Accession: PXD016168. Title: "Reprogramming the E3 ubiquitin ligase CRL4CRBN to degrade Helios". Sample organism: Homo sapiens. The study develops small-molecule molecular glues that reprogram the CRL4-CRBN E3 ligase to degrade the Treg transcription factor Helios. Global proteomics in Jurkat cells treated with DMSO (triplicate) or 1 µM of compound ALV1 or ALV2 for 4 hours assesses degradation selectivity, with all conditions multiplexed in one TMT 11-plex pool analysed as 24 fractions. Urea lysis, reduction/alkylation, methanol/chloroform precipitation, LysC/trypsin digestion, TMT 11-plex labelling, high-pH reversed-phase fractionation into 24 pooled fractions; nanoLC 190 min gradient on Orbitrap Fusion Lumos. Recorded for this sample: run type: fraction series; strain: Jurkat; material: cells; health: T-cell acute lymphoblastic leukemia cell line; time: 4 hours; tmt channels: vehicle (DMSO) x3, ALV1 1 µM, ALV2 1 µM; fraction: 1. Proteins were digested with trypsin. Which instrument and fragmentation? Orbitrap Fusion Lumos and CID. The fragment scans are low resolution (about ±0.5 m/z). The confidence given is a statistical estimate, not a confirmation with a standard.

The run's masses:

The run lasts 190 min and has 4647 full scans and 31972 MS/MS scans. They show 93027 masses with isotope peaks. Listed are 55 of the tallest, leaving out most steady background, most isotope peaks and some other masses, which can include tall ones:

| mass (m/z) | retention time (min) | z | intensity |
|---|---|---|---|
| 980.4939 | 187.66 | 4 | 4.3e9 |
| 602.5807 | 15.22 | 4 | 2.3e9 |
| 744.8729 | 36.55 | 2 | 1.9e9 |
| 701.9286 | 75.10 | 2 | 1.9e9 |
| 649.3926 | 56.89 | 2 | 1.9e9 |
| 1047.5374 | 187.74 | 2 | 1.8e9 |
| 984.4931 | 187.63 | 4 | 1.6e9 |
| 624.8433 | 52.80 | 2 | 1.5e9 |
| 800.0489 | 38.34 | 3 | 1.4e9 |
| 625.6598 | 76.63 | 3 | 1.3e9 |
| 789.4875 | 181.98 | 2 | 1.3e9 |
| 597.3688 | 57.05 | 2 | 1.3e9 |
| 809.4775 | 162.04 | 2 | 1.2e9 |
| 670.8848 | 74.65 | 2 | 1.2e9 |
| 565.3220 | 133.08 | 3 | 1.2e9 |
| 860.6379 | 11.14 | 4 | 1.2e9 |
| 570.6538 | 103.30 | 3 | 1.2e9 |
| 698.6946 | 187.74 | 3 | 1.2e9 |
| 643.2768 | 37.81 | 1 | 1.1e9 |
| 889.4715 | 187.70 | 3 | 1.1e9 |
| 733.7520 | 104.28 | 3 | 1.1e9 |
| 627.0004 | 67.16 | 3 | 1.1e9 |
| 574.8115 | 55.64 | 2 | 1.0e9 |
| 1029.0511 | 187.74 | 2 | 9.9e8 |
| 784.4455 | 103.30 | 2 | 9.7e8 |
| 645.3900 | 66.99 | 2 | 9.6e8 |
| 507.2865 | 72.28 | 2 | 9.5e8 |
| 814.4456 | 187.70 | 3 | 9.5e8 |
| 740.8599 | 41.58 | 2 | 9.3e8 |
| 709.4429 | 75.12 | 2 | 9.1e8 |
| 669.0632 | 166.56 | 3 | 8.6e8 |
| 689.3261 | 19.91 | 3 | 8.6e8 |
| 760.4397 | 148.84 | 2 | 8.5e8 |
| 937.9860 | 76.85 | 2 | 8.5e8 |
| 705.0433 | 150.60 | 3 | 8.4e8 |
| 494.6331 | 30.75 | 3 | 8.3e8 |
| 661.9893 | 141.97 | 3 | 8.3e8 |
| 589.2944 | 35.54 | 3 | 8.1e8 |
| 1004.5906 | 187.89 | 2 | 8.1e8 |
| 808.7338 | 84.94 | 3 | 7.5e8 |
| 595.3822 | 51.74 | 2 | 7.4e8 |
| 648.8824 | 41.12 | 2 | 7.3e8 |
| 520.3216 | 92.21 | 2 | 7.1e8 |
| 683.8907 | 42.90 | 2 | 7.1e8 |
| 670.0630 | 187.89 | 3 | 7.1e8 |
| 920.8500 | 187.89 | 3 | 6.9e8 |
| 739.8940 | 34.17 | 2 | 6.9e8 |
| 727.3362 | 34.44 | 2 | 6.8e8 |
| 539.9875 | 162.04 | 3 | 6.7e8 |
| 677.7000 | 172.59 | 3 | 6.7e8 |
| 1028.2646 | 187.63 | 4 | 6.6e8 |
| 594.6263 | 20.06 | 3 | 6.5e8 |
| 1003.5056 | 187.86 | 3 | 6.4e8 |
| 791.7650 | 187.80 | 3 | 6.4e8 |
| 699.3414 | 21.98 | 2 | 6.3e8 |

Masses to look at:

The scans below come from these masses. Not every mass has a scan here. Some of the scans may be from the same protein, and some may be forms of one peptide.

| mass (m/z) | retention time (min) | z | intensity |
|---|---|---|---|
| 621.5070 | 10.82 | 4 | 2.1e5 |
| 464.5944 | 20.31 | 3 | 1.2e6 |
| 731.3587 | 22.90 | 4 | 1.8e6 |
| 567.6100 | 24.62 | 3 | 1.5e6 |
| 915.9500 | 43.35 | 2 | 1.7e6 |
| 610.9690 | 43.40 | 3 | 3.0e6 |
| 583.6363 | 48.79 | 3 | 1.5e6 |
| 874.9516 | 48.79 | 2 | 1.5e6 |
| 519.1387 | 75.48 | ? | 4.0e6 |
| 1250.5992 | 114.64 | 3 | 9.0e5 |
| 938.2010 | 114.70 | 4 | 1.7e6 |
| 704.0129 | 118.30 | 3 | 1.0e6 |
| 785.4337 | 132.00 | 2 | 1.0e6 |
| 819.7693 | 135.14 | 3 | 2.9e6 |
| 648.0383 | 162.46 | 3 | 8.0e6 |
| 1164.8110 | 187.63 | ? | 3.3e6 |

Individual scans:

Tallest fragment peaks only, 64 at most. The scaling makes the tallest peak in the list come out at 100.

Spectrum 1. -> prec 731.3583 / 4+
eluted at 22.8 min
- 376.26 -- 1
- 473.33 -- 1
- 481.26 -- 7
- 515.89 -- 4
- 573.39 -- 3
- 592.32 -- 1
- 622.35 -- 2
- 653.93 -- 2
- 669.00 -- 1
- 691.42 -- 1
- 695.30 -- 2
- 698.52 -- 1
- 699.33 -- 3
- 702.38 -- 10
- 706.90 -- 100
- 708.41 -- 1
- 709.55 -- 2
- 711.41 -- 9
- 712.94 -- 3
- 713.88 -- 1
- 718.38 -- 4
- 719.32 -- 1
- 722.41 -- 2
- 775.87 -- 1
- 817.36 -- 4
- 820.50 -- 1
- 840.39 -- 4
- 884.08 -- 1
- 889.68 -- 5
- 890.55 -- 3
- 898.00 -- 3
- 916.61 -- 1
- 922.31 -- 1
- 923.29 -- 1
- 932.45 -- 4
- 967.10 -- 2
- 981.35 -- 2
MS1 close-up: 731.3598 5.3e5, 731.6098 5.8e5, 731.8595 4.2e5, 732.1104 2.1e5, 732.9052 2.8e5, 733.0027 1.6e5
Assignments:
  718.38 y8(2+)
  840.39 y10(2+) +ED
  898.00 y11(2+) +D
  481.26 b4(2+)
  515.89 b5-H3PO4(2+)
  573.39 b6-H3PO4(2+)
  695.30 b8-H3PO4(2+)
  817.36 b15-H3PO4(3+)
  706.90 precursor-H3PO4(4+)
Interpretation: (tmt)-QK(tmt)MDS(ph)DEDEK(tmt)EGEEEK(tmt), probability 0.98

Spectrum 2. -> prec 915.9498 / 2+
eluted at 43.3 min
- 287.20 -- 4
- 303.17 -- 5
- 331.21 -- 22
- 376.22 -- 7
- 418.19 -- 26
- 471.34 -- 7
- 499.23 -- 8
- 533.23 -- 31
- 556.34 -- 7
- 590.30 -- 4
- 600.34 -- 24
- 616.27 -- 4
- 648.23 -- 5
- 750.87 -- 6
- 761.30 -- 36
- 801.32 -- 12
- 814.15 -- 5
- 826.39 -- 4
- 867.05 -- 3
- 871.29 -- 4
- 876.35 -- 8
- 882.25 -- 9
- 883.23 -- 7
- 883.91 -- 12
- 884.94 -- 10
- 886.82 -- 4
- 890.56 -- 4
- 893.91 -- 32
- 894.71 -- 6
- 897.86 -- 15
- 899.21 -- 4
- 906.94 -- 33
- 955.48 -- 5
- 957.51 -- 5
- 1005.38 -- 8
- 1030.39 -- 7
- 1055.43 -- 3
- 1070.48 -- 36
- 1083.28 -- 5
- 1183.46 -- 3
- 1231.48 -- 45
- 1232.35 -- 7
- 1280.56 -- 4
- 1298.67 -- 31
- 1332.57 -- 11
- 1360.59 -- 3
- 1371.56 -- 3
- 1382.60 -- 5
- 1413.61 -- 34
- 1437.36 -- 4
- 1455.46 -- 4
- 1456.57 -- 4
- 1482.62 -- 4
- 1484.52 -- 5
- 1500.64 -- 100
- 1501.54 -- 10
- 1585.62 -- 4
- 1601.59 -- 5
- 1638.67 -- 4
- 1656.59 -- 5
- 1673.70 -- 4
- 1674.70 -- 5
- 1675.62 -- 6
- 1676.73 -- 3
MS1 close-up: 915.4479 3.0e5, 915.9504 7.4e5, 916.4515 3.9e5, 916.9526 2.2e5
Assignments:
  418.19 y4
  533.23 y5 +D
  648.23 y6 +D
  761.30 y7 +L
  876.35 y8 +D
  1005.38 y9 +E
  1231.48 y11 +PE
  616.27 y11(2+)
  1332.57 y12 +T
  1500.64 y14 +PA
  750.87 y14(2+)
  331.21 b1 +(tmt)-T
  499.23 b3 +PA
  600.34 b4 +T
  826.39 b6 +PE
  955.48 b7 +E
  1070.48 b8 +D
  1183.46 b9 +L
  1298.67 b10 +D
  1413.61 b11 +D
  1484.52 b12 +A
  1585.62 b13 +T
  1656.59 b14 +A
  1482.62 y14-H2O
  1280.56 b10-H2O
  1638.67 b14-H2O
  303.17 a1
  471.34 a3
  906.94 precursor-H2O(2+)
  1232.35 y11 isotope
  1501.54 y14 isotope
Interpretation: (tmt)-TPATPEEDLDDATAR, probability 0.99

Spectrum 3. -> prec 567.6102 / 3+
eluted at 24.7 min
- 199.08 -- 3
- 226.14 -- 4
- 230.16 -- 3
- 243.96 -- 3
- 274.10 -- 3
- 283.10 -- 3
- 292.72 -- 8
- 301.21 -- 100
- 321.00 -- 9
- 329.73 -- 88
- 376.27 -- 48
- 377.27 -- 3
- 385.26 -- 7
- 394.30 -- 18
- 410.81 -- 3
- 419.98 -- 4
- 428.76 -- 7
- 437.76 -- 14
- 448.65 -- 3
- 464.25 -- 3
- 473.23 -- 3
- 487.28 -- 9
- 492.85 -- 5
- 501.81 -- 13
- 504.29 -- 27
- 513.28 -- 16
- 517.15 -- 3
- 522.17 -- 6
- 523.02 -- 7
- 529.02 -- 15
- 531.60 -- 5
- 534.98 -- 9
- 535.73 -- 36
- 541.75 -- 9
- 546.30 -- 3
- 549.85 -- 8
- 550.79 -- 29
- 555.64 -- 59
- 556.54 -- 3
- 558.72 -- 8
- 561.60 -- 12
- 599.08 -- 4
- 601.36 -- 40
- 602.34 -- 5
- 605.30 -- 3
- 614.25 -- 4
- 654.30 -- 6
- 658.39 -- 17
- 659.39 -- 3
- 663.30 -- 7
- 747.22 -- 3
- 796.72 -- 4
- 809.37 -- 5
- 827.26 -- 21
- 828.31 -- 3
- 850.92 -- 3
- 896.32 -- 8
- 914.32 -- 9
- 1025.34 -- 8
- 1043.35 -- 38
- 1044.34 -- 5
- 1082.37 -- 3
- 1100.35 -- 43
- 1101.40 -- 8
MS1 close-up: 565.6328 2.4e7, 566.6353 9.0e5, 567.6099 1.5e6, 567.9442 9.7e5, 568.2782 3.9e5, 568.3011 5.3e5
Assignments:
  376.27 y1 +K(tmt)
  504.29 y2 +Q
  601.36 y3 +P
  658.39 y4 +G
  329.73 y4(2+)
  394.30 y5(2+) +E
  437.76 y6(2+) +S
  827.26 b5
  914.32 b6 +S
  1043.35 b7 +E
  522.17 b7(2+)
  1100.35 b8 +G
  550.79 b8(2+)
  663.30 b10(2+) +PQ
  487.28 y2-NH3
  809.37 b5-H2O
  896.32 b6-H2O
  448.65 b6-H2O(2+)
  1025.34 b7-H2O
  473.23 b7-H3PO4(2+)
  1082.37 b8-H2O
  501.81 b8-H3PO4(2+)
  541.75 b8-H2O(2+)
  614.25 b10-H3PO4(2+)
  654.30 b10-H2O(2+)
  301.21 a1
  513.28 b3-H3PO4 or b7-H2O(2+)
  534.98 precursor-H3PO4(3+)
  561.60 precursor-H2O(3+)
  377.27 y1 isotope
  602.34 y3 isotope
  659.39 y4 isotope
  828.31 b5 isotope
  1044.34 b7 isotope
  1101.40 b8 isotope
Interpretation: (tmt)-VS(ph)DSESEGPQK(tmt), probability 0.65; else (tmt)-VSDS(ph)ESEGPQK(tmt), probability 0.20; else none of these, probability 0.15
The peaks do not settle the modification site.

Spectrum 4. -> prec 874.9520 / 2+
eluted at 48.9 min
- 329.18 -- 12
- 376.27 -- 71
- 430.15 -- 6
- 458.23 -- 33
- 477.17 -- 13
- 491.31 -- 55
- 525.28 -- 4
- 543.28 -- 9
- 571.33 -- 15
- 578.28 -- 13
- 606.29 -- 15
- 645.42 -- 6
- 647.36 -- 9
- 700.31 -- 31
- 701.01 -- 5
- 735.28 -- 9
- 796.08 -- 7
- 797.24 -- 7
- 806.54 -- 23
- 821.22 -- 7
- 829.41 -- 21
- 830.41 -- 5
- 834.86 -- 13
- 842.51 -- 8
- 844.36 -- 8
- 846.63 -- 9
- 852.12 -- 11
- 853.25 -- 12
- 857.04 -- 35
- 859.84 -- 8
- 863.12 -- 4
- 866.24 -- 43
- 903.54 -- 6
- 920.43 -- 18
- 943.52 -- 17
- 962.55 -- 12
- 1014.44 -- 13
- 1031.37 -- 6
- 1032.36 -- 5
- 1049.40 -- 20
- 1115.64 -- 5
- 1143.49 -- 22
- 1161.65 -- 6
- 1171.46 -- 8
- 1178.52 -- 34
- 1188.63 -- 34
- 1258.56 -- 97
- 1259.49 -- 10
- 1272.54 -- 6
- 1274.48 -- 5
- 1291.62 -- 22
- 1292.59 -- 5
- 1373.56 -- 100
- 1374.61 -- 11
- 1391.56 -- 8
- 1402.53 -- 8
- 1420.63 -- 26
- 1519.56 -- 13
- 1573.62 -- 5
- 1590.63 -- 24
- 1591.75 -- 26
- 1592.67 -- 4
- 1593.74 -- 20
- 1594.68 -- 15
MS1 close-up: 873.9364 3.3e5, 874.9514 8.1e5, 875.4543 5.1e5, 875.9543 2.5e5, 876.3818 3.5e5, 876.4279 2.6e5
Assignments:
  376.27 y1 +K(tmt)
  491.31 y2 +D
  606.29 y3 +D
  735.28 y4 +E
  806.54 y5 +A
  920.43 y6 +N
  1049.40 y7 +E
  525.28 y7(2+)
  1178.52 y8 +E
  1291.62 y9 +L
  1420.63 y10 +E
  329.18 b1 +(tmt)-V
  458.23 b2 +E
  571.33 b3 +L
  700.31 b4 +E
  829.41 b5 +E
  943.52 b6 +N
  1014.44 b7 +A
  1143.49 b8 +E
  1258.56 b9 +D
  1373.56 b10 +D
  1031.37 y7-H2O
  1274.48 y9-NH3
  1402.53 y10-H2O
  430.15 a2
  543.28 a3
  1115.64 a8
  866.24 precursor-H2O(2+)
  830.41 b5 isotope
  1259.49 b9 isotope
  1292.59 y9 isotope
  1374.61 b10 isotope
Interpretation: (tmt)-VELEENAEDDK(tmt), probability 0.99

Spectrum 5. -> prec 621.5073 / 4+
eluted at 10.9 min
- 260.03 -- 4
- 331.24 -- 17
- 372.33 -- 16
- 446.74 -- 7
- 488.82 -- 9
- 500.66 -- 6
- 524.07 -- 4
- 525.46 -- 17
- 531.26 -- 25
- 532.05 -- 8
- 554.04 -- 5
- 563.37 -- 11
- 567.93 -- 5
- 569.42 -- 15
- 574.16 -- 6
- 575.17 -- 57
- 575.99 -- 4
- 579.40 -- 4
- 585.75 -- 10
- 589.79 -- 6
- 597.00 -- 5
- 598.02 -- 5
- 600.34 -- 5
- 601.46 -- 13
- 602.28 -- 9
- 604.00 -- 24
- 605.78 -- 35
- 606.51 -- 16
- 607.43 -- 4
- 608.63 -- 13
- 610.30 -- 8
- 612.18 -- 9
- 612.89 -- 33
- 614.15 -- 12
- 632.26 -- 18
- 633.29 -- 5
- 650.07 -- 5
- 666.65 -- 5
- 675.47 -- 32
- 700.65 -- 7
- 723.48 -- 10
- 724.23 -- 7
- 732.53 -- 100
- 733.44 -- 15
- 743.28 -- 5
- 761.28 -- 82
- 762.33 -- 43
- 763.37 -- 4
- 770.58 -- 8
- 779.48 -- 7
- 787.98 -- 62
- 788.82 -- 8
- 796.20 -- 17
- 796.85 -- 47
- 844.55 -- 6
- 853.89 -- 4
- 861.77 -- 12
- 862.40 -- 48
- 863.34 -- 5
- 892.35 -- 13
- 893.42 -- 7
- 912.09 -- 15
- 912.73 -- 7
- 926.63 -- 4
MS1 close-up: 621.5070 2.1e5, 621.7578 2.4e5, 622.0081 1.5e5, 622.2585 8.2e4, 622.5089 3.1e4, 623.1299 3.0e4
Assignments:
  331.24 y5(2+)
  675.47 y11(2+)
  732.53 y12(2+) +N
  488.82 y12(3+)
  796.20 y13(2+) +Q
  861.77 y14(2+) +M
  575.17 y14(3+)
  531.26 b3 +(tmt)-GED
  632.26 b4 +T
  761.28 b5 +E
  892.35 b6 +M
  912.09 b14(2+)
  723.48 y12-H2O(2+)
  743.28 b5-H2O
  633.29 b4 isotope
  762.33 b5 isotope
  893.42 b6 isotope
Interpretation: (tmt)-GEDTEMQNDSFHSDSHM(ox)DR, probability 0.99

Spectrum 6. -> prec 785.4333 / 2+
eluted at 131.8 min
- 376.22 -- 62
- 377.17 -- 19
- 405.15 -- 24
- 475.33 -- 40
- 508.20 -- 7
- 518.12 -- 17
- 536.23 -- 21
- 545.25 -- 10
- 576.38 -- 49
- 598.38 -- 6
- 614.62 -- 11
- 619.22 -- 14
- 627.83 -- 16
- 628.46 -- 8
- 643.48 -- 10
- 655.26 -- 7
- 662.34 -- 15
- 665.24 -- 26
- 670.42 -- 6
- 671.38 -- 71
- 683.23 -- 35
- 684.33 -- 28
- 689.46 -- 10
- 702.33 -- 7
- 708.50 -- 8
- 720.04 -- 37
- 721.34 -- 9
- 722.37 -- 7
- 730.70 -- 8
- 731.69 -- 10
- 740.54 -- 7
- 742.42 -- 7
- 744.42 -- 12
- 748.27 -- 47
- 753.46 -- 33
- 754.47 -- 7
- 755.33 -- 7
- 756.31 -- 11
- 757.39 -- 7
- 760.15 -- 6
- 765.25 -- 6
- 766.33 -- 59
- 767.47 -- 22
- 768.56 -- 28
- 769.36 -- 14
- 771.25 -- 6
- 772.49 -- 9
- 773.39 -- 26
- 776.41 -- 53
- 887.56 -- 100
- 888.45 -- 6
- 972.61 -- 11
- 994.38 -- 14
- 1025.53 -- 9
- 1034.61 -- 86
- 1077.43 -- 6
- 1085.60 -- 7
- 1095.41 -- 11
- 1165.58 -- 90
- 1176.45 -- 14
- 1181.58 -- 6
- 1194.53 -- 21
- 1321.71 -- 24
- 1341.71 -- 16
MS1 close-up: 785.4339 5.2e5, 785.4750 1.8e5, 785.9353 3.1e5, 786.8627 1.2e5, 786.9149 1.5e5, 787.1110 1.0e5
Assignments:
  376.22 y1 +K(tmt)
  475.33 y2 +V
  576.38 y3 +T
  689.46 y4 +L
  887.56 y6 +TP
  1034.61 y7 +F
  1165.58 y8 +M
  1321.71 y10 +GV
  405.15 b4
  536.23 b5 +M
  683.23 b6 +F
  994.38 b9 +TPL
  1095.41 b10 +T
  1194.53 b11 +V
  768.56 y5-H2O
  665.24 b6-H2O
  766.33 b7-H2O
  1077.43 b10-H2O
  1176.45 b11-H2O
  508.20 a5
  655.26 a6
  756.31 a7
  518.12 b5-H2O or y7(2+)
  776.41 precursor-H2O(2+)
  767.47 b7-H2O isotope
  888.45 y6 isotope
Interpretation: TM(ox)GVMFTPLTVK(tmt), probability 0.98

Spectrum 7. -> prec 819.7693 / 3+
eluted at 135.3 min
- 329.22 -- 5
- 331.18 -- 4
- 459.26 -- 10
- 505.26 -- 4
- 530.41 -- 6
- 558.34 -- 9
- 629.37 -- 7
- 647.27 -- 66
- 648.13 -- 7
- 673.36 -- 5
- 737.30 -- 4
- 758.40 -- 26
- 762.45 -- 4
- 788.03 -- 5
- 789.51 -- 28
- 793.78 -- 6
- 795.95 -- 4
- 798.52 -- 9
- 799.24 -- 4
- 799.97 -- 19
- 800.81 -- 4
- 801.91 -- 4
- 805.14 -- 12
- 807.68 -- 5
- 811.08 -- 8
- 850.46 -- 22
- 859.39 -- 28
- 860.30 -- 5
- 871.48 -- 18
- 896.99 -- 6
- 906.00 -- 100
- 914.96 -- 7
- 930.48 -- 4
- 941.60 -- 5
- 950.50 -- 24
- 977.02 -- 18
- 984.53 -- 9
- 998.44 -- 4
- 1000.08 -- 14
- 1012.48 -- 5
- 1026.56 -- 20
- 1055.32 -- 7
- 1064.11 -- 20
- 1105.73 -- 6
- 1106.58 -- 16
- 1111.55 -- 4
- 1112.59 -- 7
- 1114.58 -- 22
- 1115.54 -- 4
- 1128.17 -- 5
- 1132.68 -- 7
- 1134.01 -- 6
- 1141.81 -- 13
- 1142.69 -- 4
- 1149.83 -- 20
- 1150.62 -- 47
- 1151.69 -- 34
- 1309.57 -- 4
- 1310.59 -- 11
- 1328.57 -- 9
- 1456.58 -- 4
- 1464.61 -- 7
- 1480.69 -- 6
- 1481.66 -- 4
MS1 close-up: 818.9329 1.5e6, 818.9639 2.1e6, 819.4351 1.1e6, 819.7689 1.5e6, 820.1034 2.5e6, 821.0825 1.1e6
Assignments:
  505.26 y4
  647.27 y6 +AA
  762.45 y7 +D
  859.39 y8 +P
  673.36 y12(2+)
  737.30 y13(2+) +Q
  793.78 y14(2+) +L
  850.46 y15(2+) +L
  914.96 y16(2+) +E
  950.50 y17(2+) +A
  1000.08 y18(2+) +V
  1064.11 y19(2+) +Q
  331.18 b1 +(tmt)-T
  459.26 b2 +Q
  558.34 b3 +V
  629.37 b4 +A
  758.40 b5 +E
  871.48 b6 +L
  984.53 b7 +L
  1112.59 b8 +Q
  799.97 b12(2+)
  906.00 b14(2+) +PD
  977.02 b16(2+) +AA
  1026.56 b17(2+) +V
  1106.58 b18(2+) +C(cam)
  998.44 y9-NH3
  1111.55 y10-NH3
  1328.57 y12-NH3
  896.99 b14-H2O(2+)
  530.41 a3
  648.13 y6 isotope
  860.30 y8 isotope
Interpretation: (tmt)-TQVAELLQGC(cam)LRPDAAVC(cam)AR, probability 0.99

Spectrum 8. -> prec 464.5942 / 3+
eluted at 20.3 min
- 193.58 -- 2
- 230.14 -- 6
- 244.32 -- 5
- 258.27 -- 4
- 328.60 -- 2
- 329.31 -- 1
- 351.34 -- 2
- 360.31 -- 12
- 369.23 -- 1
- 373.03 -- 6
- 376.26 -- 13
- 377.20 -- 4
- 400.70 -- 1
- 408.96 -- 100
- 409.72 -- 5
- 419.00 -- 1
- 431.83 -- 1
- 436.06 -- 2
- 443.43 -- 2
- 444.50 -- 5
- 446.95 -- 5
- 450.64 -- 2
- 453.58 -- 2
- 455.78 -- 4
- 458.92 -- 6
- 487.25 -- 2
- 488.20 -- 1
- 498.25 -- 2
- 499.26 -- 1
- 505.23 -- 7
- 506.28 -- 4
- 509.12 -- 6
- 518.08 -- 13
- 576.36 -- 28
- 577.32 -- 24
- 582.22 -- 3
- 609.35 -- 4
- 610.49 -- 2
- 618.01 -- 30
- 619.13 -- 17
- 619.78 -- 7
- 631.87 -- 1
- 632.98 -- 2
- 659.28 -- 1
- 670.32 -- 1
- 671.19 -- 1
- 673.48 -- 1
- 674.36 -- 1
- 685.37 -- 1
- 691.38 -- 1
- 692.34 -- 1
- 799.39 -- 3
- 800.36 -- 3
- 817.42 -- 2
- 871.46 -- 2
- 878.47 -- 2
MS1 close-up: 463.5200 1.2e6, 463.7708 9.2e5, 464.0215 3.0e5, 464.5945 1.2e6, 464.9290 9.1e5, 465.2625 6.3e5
Assignments:
  376.26 y1 +K(tmt)
  505.23 y2 +E
  576.36 y3 +A
  258.27 b2(2+) +(tmt)-RE
  351.34 b3(2+) +W
  408.96 b4(2+) +D
  444.50 b5(2+) +A
  498.25 b2-NH3
  799.39 b4-NH3
  377.20 y1 isotope
Interpretation: (tmt)-REWDAEK(tmt), probability 0.99

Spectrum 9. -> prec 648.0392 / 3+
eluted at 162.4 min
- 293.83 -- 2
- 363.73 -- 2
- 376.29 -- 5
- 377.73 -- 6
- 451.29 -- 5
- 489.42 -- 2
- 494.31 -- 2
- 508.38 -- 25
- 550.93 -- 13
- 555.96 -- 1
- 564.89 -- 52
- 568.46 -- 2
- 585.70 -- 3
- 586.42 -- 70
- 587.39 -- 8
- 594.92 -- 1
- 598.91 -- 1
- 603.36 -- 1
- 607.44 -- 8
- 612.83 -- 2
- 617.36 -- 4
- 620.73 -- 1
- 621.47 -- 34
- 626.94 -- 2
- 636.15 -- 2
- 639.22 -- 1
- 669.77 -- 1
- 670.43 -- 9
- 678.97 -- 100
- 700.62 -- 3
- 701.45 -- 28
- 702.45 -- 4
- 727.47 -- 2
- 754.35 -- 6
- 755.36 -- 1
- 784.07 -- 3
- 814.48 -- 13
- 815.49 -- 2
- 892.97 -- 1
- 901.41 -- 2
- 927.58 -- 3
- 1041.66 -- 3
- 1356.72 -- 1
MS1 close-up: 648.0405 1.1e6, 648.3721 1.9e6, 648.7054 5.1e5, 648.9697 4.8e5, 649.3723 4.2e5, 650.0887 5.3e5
Assignments:
  376.29 y1 +K(tmt)
  489.42 y2 +L
  586.42 y3 +P
  701.45 y4 +D
  814.48 y5 +L
  927.58 y6 +L
  1041.66 y7 +N
  617.36 b3 +(tmt)-C(cam)NI
  754.35 b4 +H
  377.73 b4(2+)
  451.29 b5(2+) +F
  508.38 b6(2+) +N
  564.89 b7(2+) +L
  621.47 b8(2+) +L
  1356.72 b9 +D
  678.97 b9(2+)
  784.07 b11(2+) +PL
  587.39 y3 isotope
  702.45 y4 isotope
  755.36 b4 isotope
  815.49 y5 isotope
Interpretation: (tmt)-C(cam)NIHFNLLDPLK(tmt), probability 0.99

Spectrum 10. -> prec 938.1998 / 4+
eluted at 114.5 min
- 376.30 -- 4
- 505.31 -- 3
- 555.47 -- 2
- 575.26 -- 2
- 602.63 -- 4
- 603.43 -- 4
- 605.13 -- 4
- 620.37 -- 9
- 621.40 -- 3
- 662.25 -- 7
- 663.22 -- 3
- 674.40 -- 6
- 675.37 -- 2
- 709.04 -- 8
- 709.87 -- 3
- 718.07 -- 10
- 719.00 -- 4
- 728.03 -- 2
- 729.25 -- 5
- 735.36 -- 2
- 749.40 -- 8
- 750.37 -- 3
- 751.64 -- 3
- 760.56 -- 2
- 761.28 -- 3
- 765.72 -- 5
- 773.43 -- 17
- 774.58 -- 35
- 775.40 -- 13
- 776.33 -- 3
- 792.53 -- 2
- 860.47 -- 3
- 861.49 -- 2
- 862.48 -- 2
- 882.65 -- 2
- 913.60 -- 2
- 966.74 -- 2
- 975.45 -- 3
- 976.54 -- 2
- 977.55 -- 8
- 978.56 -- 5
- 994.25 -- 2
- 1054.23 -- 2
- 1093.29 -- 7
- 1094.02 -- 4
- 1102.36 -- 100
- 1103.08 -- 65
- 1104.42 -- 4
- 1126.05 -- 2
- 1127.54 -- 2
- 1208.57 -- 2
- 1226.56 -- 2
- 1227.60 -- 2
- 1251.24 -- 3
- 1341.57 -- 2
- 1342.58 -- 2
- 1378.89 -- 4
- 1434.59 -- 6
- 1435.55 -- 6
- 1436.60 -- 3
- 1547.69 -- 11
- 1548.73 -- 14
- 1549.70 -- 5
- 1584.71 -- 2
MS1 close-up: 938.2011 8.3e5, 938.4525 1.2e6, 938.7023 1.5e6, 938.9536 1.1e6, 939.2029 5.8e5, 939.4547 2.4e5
Assignments:
  376.30 y1 +K(tmt)
  505.31 y2 +E
  620.37 y3 +D
  749.40 y4 +E
  862.48 y5 +L
  977.55 y6 +D
  882.65 y14(2+)
  1102.36 y19(2+)
  575.26 b3 +(tmt)-TDE
  674.40 b4 +V
  773.43 b5 +V
  860.47 b6 +S
  975.45 b7 +D
  1434.59 b11
  718.07 b11(2+)
  1547.69 b12 +I
  774.58 b12(2+)
  621.40 y3 isotope
  675.37 b4 isotope
  750.37 y4 isotope
  861.49 b6 isotope
  976.54 b7 isotope
  978.56 y6 isotope
  1435.55 b11 isotope
Interpretation: (tmt)-TDEVVSDQTDDIPGGNNPSTTEATVDLEDEK(tmt), probability 0.99

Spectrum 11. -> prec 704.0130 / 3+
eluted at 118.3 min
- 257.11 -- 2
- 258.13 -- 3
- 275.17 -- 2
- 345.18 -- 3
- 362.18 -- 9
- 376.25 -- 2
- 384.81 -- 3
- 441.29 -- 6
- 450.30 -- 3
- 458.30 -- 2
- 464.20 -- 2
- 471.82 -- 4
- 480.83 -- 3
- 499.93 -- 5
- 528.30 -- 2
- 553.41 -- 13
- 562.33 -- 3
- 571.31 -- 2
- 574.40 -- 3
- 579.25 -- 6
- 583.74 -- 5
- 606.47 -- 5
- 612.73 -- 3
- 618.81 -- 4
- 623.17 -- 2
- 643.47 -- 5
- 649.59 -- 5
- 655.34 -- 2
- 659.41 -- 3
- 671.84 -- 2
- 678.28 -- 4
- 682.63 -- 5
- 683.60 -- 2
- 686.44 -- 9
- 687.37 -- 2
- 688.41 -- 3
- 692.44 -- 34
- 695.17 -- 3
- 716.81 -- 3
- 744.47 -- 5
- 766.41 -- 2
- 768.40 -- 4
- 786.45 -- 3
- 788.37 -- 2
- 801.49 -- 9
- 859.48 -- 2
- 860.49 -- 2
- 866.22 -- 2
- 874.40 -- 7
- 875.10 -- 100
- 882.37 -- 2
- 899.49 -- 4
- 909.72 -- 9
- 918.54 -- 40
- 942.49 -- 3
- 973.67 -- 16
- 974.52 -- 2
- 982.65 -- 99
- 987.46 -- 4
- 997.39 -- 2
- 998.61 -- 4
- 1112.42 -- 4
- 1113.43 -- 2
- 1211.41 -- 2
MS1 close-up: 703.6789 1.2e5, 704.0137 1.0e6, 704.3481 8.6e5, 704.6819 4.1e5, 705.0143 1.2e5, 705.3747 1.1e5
Assignments:
  275.17 y2 +QQ
  362.18 y3 +S
  623.17 y5 +NF
  874.40 y7 +NH
  987.46 y8 +I
  528.30 b3 +(tmt)-NLA
  659.41 b4 +M
  788.37 b5 +E
  859.48 b6 +A
  562.33 b8(2+) +TY
  744.47 b11(2+) +INH
  801.49 b12(2+) +N
  875.10 b13(2+) +F
  918.54 b14(2+) +S
  982.65 b15(2+) +Q
  257.11 y2-H2O
  258.13 y2-NH3
  345.18 y3-NH3
  942.49 b7-H2O
  553.41 b8-H2O(2+)
  909.72 b14-H2O(2+)
  973.67 b15-H2O(2+)
Interpretation: (tmt)-NLAMEATYINHNFSQQ, probability 0.99

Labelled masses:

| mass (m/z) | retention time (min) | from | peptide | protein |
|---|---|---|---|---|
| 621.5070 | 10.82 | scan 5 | (tmt)-GEDTEMQNDSFHSDSHM(ox)DR | IWS1 |
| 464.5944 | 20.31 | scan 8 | (tmt)-REWDAEK(tmt) | CCDC9 |
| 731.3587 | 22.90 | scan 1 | (tmt)-QK(tmt)MDS(ph)DEDEK(tmt)EGEEEK(tmt) | IWS1 |
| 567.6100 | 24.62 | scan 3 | (tmt)-VS(ph)DSESEGPQK(tmt) (site uncertain) | IWS1 |
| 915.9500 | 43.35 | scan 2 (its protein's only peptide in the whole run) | (tmt)-TPATPEEDLDDATAR | JAKMIP1 (rests on one peptide) |
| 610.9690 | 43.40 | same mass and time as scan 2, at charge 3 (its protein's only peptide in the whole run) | (tmt)-TPATPEEDLDDATAR | JAKMIP1 (rests on one peptide) |
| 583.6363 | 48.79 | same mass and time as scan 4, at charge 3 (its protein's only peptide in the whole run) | (tmt)-VELEENAEDDK(tmt) | ANKRD12 (rests on one peptide) |
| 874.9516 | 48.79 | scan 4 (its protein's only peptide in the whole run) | (tmt)-VELEENAEDDK(tmt) | ANKRD12 (rests on one peptide) |
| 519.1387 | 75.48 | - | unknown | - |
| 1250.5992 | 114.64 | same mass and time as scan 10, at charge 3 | (tmt)-TDEVVSDQTDDIPGGNNPSTTEATVDLEDEK(tmt) | ZNF280D |
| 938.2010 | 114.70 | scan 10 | (tmt)-TDEVVSDQTDDIPGGNNPSTTEATVDLEDEK(tmt) | ZNF280D |
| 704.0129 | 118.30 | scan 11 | (tmt)-NLAMEATYINHNFSQQ | EIF3D |
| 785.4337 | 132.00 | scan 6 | TM(ox)GVMFTPLTVK(tmt) | EIF3F |
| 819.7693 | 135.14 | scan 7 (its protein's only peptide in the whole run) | (tmt)-TQVAELLQGC(cam)LRPDAAVC(cam)AR | NLRC3 (rests on one peptide) |
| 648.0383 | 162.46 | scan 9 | (tmt)-C(cam)NIHFNLLDPLK(tmt) | ZNF280D |
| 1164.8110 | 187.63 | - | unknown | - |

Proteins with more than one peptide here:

- Scans 1, 3 and 5: 3 peptides of Protein IWS1 homolog (IWS1, Q96ST2). These scans cover residues 299-309, 339-357 and 373-388 of its 819 residues.
- Scans 9 and 10: 2 peptides of Zinc finger protein 280D (ZNF280D, Q6N043). These scans cover residues 245-256 and 946-976 of its 979 residues.